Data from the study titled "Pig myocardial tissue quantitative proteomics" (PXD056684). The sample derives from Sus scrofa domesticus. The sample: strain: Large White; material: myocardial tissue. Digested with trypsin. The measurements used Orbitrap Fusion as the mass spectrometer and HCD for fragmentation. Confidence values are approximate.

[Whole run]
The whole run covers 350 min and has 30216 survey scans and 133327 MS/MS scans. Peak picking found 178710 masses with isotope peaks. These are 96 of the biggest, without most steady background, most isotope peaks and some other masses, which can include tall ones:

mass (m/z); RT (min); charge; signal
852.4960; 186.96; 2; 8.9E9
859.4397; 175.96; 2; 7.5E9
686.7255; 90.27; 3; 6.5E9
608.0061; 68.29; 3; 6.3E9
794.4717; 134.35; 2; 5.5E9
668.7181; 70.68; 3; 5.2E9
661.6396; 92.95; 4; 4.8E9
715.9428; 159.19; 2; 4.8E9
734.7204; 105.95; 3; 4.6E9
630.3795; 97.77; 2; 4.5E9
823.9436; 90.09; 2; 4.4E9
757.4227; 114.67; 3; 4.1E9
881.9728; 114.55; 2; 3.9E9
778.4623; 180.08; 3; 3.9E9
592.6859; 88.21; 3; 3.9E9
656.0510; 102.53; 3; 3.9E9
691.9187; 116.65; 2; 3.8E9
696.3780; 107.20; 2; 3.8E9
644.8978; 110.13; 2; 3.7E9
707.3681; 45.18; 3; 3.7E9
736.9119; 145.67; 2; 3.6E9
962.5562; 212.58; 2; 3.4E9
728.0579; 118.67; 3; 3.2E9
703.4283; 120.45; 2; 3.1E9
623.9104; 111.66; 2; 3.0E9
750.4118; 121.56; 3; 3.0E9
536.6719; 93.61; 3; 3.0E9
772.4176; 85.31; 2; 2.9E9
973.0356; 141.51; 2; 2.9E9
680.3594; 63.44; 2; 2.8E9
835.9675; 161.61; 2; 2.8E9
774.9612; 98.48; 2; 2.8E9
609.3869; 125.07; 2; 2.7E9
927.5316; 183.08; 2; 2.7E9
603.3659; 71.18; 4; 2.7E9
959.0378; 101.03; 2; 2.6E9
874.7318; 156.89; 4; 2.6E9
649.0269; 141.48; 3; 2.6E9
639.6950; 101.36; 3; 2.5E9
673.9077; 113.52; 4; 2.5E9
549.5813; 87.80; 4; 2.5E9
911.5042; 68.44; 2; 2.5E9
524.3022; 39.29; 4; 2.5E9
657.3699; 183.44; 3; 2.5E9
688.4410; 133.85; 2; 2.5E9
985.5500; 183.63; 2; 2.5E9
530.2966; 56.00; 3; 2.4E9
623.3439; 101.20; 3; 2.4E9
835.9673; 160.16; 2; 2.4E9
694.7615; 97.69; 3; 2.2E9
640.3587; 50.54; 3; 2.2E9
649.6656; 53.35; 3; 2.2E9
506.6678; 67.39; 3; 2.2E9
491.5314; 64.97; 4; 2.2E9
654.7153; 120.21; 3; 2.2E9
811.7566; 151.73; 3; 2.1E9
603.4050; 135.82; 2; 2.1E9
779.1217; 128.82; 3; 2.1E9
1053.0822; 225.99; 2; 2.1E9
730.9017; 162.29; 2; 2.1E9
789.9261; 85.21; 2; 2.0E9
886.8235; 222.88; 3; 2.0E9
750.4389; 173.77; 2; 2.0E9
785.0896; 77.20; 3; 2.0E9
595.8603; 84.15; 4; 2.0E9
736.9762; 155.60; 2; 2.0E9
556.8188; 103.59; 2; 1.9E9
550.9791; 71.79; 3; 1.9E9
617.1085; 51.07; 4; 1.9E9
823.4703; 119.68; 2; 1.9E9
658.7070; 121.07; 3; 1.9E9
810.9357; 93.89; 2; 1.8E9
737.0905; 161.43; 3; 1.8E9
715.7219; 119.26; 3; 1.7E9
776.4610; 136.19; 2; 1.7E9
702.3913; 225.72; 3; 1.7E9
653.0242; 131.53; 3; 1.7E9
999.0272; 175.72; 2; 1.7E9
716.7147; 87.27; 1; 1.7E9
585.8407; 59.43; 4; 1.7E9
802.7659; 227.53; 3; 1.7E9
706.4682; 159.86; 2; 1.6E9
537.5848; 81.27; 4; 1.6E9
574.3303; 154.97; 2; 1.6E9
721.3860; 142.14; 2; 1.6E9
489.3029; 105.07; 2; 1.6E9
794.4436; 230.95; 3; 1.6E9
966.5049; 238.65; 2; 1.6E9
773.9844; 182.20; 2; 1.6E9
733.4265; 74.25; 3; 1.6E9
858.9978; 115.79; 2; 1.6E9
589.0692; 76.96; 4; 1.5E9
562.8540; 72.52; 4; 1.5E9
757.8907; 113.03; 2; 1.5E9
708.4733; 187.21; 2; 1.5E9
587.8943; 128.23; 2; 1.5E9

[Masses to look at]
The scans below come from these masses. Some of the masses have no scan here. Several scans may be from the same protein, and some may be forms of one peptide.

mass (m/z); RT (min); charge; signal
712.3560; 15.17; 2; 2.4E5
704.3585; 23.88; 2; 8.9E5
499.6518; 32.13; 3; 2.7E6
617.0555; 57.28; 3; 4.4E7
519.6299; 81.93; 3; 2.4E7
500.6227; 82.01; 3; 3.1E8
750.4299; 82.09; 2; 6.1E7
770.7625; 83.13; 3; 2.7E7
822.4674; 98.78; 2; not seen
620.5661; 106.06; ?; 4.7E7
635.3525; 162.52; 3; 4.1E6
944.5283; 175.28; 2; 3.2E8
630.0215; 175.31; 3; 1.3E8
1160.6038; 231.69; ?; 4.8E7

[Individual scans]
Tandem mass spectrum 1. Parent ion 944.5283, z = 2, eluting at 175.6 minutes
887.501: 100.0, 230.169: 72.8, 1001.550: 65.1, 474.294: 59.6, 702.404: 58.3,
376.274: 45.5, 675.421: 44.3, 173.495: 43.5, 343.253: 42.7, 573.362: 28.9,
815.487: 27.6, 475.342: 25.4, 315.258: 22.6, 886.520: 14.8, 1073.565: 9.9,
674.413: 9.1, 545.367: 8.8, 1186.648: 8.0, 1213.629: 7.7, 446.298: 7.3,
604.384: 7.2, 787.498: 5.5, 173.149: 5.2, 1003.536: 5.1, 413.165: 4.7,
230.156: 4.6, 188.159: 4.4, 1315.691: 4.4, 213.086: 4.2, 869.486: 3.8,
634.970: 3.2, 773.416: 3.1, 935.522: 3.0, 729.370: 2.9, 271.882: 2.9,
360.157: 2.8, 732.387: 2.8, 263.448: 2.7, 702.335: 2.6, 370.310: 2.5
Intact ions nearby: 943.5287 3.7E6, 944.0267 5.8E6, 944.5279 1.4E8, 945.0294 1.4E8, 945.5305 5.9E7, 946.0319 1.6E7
Fragment annotation: 376.27 y1 +K(tmt), 475.34 y2 +V, 604.38 y3 +E, 675.42 y4 +A, 887.50 y6 +PD, 1073.57 y8 +AD, 1186.65 y9 +L, 1315.69 y10 +E, 343.25 b1 +(tmt)-L, 474.29 b2 +M, 573.36 b3 +V, 702.40 b4 +E, 815.49 b5 +L, 886.52 b6 +A, 1001.55 b7 +D, 1213.63 b9 +PD, 869.49 y6-H2O, 315.26 a1, 446.30 a2, 545.37 a3, 674.41 a4, 787.50 a5, 935.52 parent-H2O++, 213.09 int DP, 360.16 int MVE, 413.17 int PDAE, 230.17 cleaved tag
Candidates:
1. (tmt)-LMVELADPDAEVK(tmt): 0.99
From: Myosin-binding protein C, cardiac-type (A0A8D0S2S8)

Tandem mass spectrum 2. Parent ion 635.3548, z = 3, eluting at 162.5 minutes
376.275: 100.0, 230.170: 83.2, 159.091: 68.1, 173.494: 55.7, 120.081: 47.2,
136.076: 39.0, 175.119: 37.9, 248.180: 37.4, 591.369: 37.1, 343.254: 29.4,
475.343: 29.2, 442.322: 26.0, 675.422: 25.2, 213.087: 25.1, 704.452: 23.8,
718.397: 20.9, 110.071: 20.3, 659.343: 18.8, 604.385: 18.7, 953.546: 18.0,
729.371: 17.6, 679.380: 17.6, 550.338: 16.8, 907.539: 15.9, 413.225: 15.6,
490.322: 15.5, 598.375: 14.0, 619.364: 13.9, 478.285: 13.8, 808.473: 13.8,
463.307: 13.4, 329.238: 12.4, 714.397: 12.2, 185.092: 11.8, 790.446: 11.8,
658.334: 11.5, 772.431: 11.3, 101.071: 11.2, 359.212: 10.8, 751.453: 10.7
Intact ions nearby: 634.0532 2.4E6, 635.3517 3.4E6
Relative to scan 1, the neutral mass is about 16.00 Da heavier. Recurring here: scan 1's b1, y1, y2, y3 and y4. Moved by the same mass: scan 1's b4 to 718.40.
Fragment annotation: 376.28 y1 +K(tmt), 475.34 y2 +V, 604.39 y3 +E, 675.42 y4 +A, 790.45 y5 +D, 343.25 b1 +(tmt)-L, 718.40 b4 +M(ox)VE, 772.43 y5-H2O, 953.55 b7-CH4SO, 230.17 cleaved tag
Candidates:
1. (tmt)-LM(ox)VELADPDAEVK(tmt): 0.98
From: Myosin-binding protein C, cardiac-type (A0A8D0S2S8)

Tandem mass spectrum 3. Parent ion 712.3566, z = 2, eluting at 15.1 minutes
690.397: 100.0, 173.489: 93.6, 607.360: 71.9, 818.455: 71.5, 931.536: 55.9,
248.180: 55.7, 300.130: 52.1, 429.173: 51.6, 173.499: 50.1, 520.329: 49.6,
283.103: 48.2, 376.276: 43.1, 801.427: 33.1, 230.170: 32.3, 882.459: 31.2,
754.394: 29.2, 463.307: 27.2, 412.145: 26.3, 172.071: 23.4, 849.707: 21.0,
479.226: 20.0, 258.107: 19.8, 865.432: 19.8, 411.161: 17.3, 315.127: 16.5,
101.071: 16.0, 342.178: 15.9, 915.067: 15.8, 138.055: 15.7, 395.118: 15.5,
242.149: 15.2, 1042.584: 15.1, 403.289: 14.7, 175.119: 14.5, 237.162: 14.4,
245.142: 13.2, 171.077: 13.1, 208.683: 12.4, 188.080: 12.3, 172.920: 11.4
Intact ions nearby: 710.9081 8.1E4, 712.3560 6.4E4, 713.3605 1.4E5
Fragment annotation: 376.28 y1 +K(tmt), 463.31 y2 +S, 520.33 y3 +G, 607.36 y4 +S, 754.39 y5 +M(ox), 882.46 y6 +Q, 172.07 b2 +NG, 300.13 b3 +Q, 429.17 b4 +E, 690.40 y5-CH4SO, 818.46 y6-CH4SO, 865.43 y6-NH3, 931.54 y7-CH4SO, 283.10 b3-NH3, 411.16 b4-H2O, 412.15 b4-NH3, 315.13 int GQE, 101.07 imm. Q, 230.17 cleaved tag
Candidates:
1. NGQEIQM(ox)SGSK(tmt): 0.99
From: Myosin-binding protein C, cardiac-type (A0A8D0S2S8)

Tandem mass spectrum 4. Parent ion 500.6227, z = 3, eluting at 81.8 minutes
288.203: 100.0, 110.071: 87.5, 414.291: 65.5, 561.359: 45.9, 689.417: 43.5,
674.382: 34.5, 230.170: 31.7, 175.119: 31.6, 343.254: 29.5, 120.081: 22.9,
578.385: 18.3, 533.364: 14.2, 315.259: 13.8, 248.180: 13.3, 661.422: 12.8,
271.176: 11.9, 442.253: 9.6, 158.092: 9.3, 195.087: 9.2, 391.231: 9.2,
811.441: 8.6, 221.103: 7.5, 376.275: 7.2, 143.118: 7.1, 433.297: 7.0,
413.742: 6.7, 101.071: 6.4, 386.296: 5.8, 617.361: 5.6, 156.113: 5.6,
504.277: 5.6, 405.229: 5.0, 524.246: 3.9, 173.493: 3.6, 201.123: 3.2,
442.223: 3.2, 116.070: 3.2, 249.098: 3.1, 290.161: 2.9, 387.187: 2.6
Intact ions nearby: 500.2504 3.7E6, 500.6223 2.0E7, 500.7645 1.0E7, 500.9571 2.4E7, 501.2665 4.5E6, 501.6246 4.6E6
Fragment annotation: 175.12 y1 +R, 288.20 y2 +L, 504.28 y4 +TD, 617.36 y5 +I, 674.38 y6 +G, 811.44 y7 +H, 343.25 b1 +(tmt)-I, 414.29 b2 +A, 561.36 b3 +F, 689.42 b4 +Q, 413.74 b5++ +H, 442.25 b6++ +G, 158.09 y1-NH3, 271.18 y2-NH3, 405.23 b5-NH3++, 315.26 a1, 386.30 a2, 533.36 a3, 661.42 a4, 195.09 int HG, 387.19 int GITD, 101.07 imm. Q, 110.07 imm. H, 120.08 imm. F, 230.17 cleaved tag
Candidates:
1. (tmt)-IAFQHGITDLR: 0.99
From: Myosin-binding protein C, cardiac-type (A0A8D0S2S8)

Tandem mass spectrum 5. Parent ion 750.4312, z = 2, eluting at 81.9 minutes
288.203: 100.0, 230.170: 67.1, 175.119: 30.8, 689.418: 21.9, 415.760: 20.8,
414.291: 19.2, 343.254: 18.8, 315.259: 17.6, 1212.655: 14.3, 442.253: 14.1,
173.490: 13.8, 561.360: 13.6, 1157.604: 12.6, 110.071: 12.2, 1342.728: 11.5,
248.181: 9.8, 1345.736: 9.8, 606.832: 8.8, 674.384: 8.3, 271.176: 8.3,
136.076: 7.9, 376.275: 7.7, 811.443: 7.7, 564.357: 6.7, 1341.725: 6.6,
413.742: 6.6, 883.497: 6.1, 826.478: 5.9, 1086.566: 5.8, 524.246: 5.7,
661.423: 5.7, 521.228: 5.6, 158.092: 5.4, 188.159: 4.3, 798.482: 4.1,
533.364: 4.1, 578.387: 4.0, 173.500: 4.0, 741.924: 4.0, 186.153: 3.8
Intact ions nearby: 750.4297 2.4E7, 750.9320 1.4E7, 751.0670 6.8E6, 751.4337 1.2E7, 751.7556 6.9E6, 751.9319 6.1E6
Same neutral mass as scan 4, in a different charge state and at about the same time. Shared peaks include scan 4's b3, b4, b5++, b6++, y1, y2, y6 and y7.
Fragment annotation: 175.12 y1 +R, 288.20 y2 +L, 674.38 y6, 811.44 y7 +H, 1086.57 y9 +FQ, 1157.60 y10 +A, 343.25 b1 +(tmt)-I, 414.29 b2 +A, 561.36 b3 +F, 689.42 b4 +Q, 826.48 b5 +H, 413.74 b5++, 883.50 b6 +G, 442.25 b6++, 1212.66 b9 +ITD, 606.83 b9++, 158.09 y1-NH3, 271.18 y2-NH3, 315.26 a1, 533.36 a3, 661.42 a4, 798.48 a5, 741.92 parent-NH3++, 110.07 imm. H, 230.17 cleaved tag
Candidates:
1. (tmt)-IAFQHGITDLR: 0.99
From: Myosin-binding protein C, cardiac-type (A0A8D0S2S8)

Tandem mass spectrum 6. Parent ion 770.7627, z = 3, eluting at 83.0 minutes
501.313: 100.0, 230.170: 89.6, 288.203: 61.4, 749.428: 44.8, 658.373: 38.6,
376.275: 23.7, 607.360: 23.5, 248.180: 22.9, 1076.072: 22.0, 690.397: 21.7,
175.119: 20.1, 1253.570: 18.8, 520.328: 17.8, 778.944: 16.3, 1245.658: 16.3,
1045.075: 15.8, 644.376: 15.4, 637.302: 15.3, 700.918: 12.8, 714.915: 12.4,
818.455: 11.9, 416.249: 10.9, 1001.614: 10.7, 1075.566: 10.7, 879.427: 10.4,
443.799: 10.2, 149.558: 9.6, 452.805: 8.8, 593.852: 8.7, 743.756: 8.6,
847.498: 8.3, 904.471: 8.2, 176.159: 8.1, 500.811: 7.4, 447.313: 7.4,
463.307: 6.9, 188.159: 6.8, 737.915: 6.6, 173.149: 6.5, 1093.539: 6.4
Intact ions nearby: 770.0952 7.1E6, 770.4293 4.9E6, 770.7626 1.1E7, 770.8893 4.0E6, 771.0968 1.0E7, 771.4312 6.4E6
Relative to scan 3, this peptide measures about 886.57 Da heavier. Shared peaks include scan 3's y1, y2, y3 and y4.
Fragment annotation: 376.28 y1 +K(tmt), 463.31 y2 +S, 520.33 y3 +G, 607.36 y4 +S, 416.25 b1 +(tmt)-W, 443.80 b3++ +LK(tmt), 1001.61 b4 +N(deam), 501.31 b4++, 593.85 b6++ +GQ, 658.37 b7++ +E, 714.92 b8++ +I, 778.94 b9++ +Q, 690.40 y5-CH4SO, 818.46 y6-CH4SO, 1245.66 y10-CH4SO, 749.43 parent-CH4SO+++, 230.17 cleaved tag
Candidates:
1. (tmt)-WLK(tmt)N(deam)GQEIQM(ox)SGSK(tmt): 0.99
From: Myosin-binding protein C, cardiac-type (A0A8D0S2S8)

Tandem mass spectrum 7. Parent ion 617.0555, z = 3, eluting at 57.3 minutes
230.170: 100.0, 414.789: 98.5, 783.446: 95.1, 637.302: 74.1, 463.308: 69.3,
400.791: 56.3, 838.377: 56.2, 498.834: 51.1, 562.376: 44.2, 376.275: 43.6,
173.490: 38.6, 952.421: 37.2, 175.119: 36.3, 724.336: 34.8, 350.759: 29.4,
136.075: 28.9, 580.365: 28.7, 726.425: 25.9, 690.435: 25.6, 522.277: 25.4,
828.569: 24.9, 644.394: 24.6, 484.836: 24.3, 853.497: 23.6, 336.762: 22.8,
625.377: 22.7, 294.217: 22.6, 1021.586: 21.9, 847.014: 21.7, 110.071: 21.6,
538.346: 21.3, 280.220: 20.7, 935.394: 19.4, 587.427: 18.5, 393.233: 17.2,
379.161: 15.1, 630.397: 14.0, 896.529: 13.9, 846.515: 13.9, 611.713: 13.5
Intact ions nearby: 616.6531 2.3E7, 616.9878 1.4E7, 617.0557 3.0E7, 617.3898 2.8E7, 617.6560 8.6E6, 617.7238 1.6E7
Fragment annotation: 376.28 y1 +K(tmt), 463.31 y2 +S, 562.38 y3 +V, 690.44 y4 +Q, 853.50 y5 +Y, 1021.59 y7 +PA, 587.43 b1 +(tmt)-K(tmt), 294.22 b1++, 350.76 b2++ +L, 828.57 b3 +Q, 414.79 b3++, 498.83 b5++ +PA, 580.37 b6++ +Y, 644.39 b7++ +Q, 136.08 imm. Y, 230.17 cleaved tag
Candidates:
1. (tmt)-K(tmt)LQPAYQVSK(tmt): 0.99
From: Myosin-binding protein C, cardiac-type (A0A8D0S2S8)
Probable co-eluting peptide: (tmt)-YEDSNNLGTSHLLR, 3+, precursor 616.65. Ions: 175.12 y1, 522.28 b2, 538.35 y4, 625.38 y5, 637.30 b3, 724.34 b4, 726.43 y6, 783.45 y7, 838.38 b5, 896.53 y8, 952.42 b6

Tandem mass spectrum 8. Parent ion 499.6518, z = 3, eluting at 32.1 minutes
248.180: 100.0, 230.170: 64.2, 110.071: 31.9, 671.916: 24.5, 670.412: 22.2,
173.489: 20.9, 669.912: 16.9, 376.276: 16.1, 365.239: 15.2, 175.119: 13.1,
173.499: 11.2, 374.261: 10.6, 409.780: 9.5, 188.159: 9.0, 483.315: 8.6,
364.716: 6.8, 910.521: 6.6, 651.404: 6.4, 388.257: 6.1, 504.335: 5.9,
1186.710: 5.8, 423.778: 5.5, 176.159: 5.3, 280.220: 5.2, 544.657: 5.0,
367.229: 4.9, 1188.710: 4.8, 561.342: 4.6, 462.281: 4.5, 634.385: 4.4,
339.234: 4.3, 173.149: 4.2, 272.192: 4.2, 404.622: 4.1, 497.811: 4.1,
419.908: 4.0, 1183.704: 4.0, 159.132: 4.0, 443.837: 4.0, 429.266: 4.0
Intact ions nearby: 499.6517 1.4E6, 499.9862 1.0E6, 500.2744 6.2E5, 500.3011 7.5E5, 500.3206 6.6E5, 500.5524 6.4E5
Fragment annotation: 376.28 y1 +K(tmt), 504.34 y2 +Q, 651.40 y3 +F, 910.52 y6 +STA, 388.26 b3++ +(tmt)-K(tmt)ST, 423.78 b4++ +A, 561.34 b6++ +FQ, 230.17 cleaved tag
Candidates:
1. (tmt)-K(tmt)STAFQK(tmt): 0.90
From: Myosin-binding protein C, cardiac-type (A0A8D0S2S8)

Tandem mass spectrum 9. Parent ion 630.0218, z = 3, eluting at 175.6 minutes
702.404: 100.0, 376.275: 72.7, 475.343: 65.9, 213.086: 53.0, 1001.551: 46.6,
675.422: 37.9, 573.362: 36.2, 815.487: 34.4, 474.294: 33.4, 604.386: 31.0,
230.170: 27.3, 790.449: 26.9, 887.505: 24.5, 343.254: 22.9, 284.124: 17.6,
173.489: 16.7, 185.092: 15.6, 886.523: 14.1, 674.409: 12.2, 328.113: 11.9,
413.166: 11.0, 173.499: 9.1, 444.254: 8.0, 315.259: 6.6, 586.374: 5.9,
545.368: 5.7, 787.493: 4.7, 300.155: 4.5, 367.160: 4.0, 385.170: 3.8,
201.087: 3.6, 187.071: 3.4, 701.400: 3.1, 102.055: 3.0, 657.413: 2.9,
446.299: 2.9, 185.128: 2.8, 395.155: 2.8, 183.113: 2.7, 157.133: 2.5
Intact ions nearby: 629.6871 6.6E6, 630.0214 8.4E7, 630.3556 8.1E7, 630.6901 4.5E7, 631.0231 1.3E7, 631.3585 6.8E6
The same neutral mass as scan 1, at another charge and at about the same time. Shared peaks include scan 1's b5, b6, b7, y1, y2, y3, y4 and y6.
Fragment annotation: 376.28 y1 +K(tmt), 475.34 y2 +V, 604.39 y3 +E, 675.42 y4 +A, 790.45 y5 +D, 887.51 y6 +P, 444.25 y6++, 343.25 b1 +(tmt)-L, 474.29 b2 +M, 573.36 b3 +V, 702.40 b4 +E, 815.49 b5 +L, 886.52 b6 +A, 1001.55 b7 +D, 586.37 y3-H2O, 657.41 y4-H2O, 315.26 a1, 446.30 a2, 545.37 a3, 674.41 a4, 787.49 a5, 157.13 int LA-CO, 185.09 int DP-CO, 185.13 int LA, 187.07 int AD, 201.09 int AE, 213.09 int DP, 284.12 int ADP, 300.16 int LAD, 328.11 int DPD, 413.17 int PDAE, 102.06 imm. E, 230.17 cleaved tag
Candidates:
1. (tmt)-LMVELADPDAEVK(tmt): 0.99
From: Myosin-binding protein C, cardiac-type (A0A8D0S2S8)

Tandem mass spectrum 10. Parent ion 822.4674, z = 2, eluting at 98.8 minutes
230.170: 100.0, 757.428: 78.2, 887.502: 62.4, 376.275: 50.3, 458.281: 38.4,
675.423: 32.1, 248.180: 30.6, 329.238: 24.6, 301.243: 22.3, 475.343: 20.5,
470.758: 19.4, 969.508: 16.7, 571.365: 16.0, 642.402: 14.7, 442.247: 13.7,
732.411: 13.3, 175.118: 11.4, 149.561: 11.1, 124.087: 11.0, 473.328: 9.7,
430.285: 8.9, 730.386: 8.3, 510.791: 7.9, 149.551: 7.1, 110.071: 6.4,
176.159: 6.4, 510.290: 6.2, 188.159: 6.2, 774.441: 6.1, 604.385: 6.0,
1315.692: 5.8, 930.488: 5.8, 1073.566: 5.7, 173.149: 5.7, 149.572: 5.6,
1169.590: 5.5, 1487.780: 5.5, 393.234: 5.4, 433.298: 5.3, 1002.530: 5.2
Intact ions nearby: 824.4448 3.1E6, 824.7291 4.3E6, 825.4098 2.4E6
Compared with scan 1, the neutral mass is about 244.12 Da lighter. Recurring here: that scan's y1, y2, y3, y4, y6, y8 and y10. Moved by the same mass: scan 1's b3 to 329.24 (b1 here), b4 to 458.28 (b2 here), b5 to 571.37 (b3 here), b6 to 642.40 (b4 here), b7 to 757.43 (b5 here).
Fragment annotation: 376.28 y1 +K(tmt), 475.34 y2 +V, 604.39 y3 +E, 675.42 y4 +A, 887.50 y6 +PD, 1002.53 y7 +D, 1073.57 y8 +A, 1315.69 y10 +EL, 329.24 b1 +(tmt)-V, 458.28 b2 +E, 571.37 b3 +L, 642.40 b4 +A, 757.43 b5 +D, 969.51 b7 +PD, 1169.59 b9 +AE, 301.24 a1, 430.29 a2, 230.17 cleaved tag
Candidates:
1. (tmt)-VELADPDAEVK(tmt): 0.99
From: Myosin-binding protein C, cardiac-type (A0A8D0S2S8)

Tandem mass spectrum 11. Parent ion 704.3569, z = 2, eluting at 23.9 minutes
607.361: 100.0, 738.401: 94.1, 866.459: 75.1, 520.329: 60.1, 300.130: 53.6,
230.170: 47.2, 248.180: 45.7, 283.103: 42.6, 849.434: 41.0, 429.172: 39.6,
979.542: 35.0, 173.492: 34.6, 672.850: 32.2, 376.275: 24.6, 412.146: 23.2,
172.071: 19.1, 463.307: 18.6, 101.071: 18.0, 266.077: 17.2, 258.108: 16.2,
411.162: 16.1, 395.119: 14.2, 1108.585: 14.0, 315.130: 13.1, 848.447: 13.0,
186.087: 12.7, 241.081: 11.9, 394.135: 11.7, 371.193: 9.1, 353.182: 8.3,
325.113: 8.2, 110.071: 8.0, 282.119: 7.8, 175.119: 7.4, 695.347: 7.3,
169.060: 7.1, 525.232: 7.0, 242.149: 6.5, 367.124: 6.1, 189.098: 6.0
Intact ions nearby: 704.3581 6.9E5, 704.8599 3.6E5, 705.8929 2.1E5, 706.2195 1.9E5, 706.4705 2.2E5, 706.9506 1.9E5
Against scan 3, the neutral mass is about 16.00 Da lighter. The peaks in common include that scan's b2, b3, b4, y1, y2, y3 and y4. Moved by the same mass: scan 3's y5 to 738.40, y6 to 866.46.
Fragment annotation: 376.28 y1 +K(tmt), 463.31 y2 +S, 520.33 y3 +G, 607.36 y4 +S, 738.40 y5 +M, 866.46 y6 +Q, 979.54 y7 +I, 1108.59 y8 +E, 172.07 b2 +NG, 300.13 b3 +Q, 429.17 b4 +E, 848.45 y6-H2O, 849.43 y6-NH3, 282.12 b3-H2O, 283.10 b3-NH3, 411.16 b4-H2O, 412.15 b4-NH3, 525.23 b5-NH3, 695.35 parent-H2O++, 186.09 int GQ, 242.15 int IQ, 258.11 int QE, 315.13 int GQE, 353.18 int QEI-H2O, 371.19 int QEI, 101.07 imm. Q, 230.17 cleaved tag
Candidates:
1. NGQEIQMSGSK(tmt): 0.99
From: Myosin-binding protein C, cardiac-type (A0A8D0S2S8)

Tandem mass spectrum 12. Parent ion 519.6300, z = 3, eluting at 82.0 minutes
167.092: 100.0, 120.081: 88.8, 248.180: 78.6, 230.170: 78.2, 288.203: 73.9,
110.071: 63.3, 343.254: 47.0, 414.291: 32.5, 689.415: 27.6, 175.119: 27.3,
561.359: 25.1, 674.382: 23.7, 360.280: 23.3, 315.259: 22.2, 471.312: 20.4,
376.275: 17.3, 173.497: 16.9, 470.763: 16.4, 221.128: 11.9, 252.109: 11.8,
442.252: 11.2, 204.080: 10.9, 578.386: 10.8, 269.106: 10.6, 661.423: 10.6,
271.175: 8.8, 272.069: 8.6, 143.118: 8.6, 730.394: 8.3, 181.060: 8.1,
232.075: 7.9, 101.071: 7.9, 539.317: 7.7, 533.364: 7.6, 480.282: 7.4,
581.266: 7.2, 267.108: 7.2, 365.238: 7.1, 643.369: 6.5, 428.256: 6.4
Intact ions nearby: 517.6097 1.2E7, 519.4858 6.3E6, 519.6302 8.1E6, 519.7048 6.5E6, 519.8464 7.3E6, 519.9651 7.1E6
Against scan 5, this peptide measures about 57.02 Da heavier. Shared peaks include that scan's b1, b2, b3, b4, y1, y2 and y6. Shifted by that mass, divided by the ion's charge: that scan's b5++ to 442.25, b6++ to 470.76.
Fragment annotation: 175.12 y1 +R, 288.20 y2 +L, 674.38 y6, 343.25 b1 +(tmt)-I, 414.29 b2 +A, 561.36 b3 +F, 689.42 b4 +Q, 442.25 b5++ +H(cam), 470.76 b6++ +G, 271.18 y2-NH3, 315.26 a1, 533.36 a3, 661.42 a4, 252.11 int H(cam)G, 101.07 imm. Q, 110.07 imm. H, 120.08 imm. F, 230.17 cleaved tag
Candidates:
1. (tmt)-IAFQH(cam)GITDLR: 0.90
From: Myosin-binding protein C, cardiac-type (A0A8D0S2S8)

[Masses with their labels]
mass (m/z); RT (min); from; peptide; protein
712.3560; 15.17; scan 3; NGQEIQM(ox)SGSK(tmt); Myosin-binding protein C, cardiac-type (A0A8D0S2S8)
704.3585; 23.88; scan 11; NGQEIQMSGSK(tmt); Myosin-binding protein C, cardiac-type (A0A8D0S2S8)
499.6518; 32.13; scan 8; (tmt)-K(tmt)STAFQK(tmt); Myosin-binding protein C, cardiac-type (A0A8D0S2S8)
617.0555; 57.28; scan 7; (tmt)-K(tmt)LQPAYQVSK(tmt); Myosin-binding protein C, cardiac-type (A0A8D0S2S8)
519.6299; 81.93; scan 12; (tmt)-IAFQH(cam)GITDLR; Myosin-binding protein C, cardiac-type (A0A8D0S2S8)
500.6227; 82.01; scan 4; (tmt)-IAFQHGITDLR; Myosin-binding protein C, cardiac-type (A0A8D0S2S8)
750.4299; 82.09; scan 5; (tmt)-IAFQHGITDLR; Myosin-binding protein C, cardiac-type (A0A8D0S2S8)
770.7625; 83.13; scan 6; (tmt)-WLK(tmt)N(deam)GQEIQM(ox)SGSK(tmt); Myosin-binding protein C, cardiac-type (A0A8D0S2S8)
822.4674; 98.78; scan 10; (tmt)-VELADPDAEVK(tmt); Myosin-binding protein C, cardiac-type (A0A8D0S2S8)
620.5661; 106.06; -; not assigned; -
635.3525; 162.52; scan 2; (tmt)-LM(ox)VELADPDAEVK(tmt); Myosin-binding protein C, cardiac-type (A0A8D0S2S8)
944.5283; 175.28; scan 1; (tmt)-LMVELADPDAEVK(tmt); Myosin-binding protein C, cardiac-type (A0A8D0S2S8)
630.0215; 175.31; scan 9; (tmt)-LMVELADPDAEVK(tmt); Myosin-binding protein C, cardiac-type (A0A8D0S2S8)
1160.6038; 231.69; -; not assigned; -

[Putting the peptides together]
- Scans 1, 2, 3, 4, 5, 6, 7, 8, 9, 10, 11 and 12: 7 peptides of Myosin-binding protein C, cardiac-type (A0A8D0S2S8). These scans cover residues 334-344, 359-375 and 381-407 of its 1274 residues.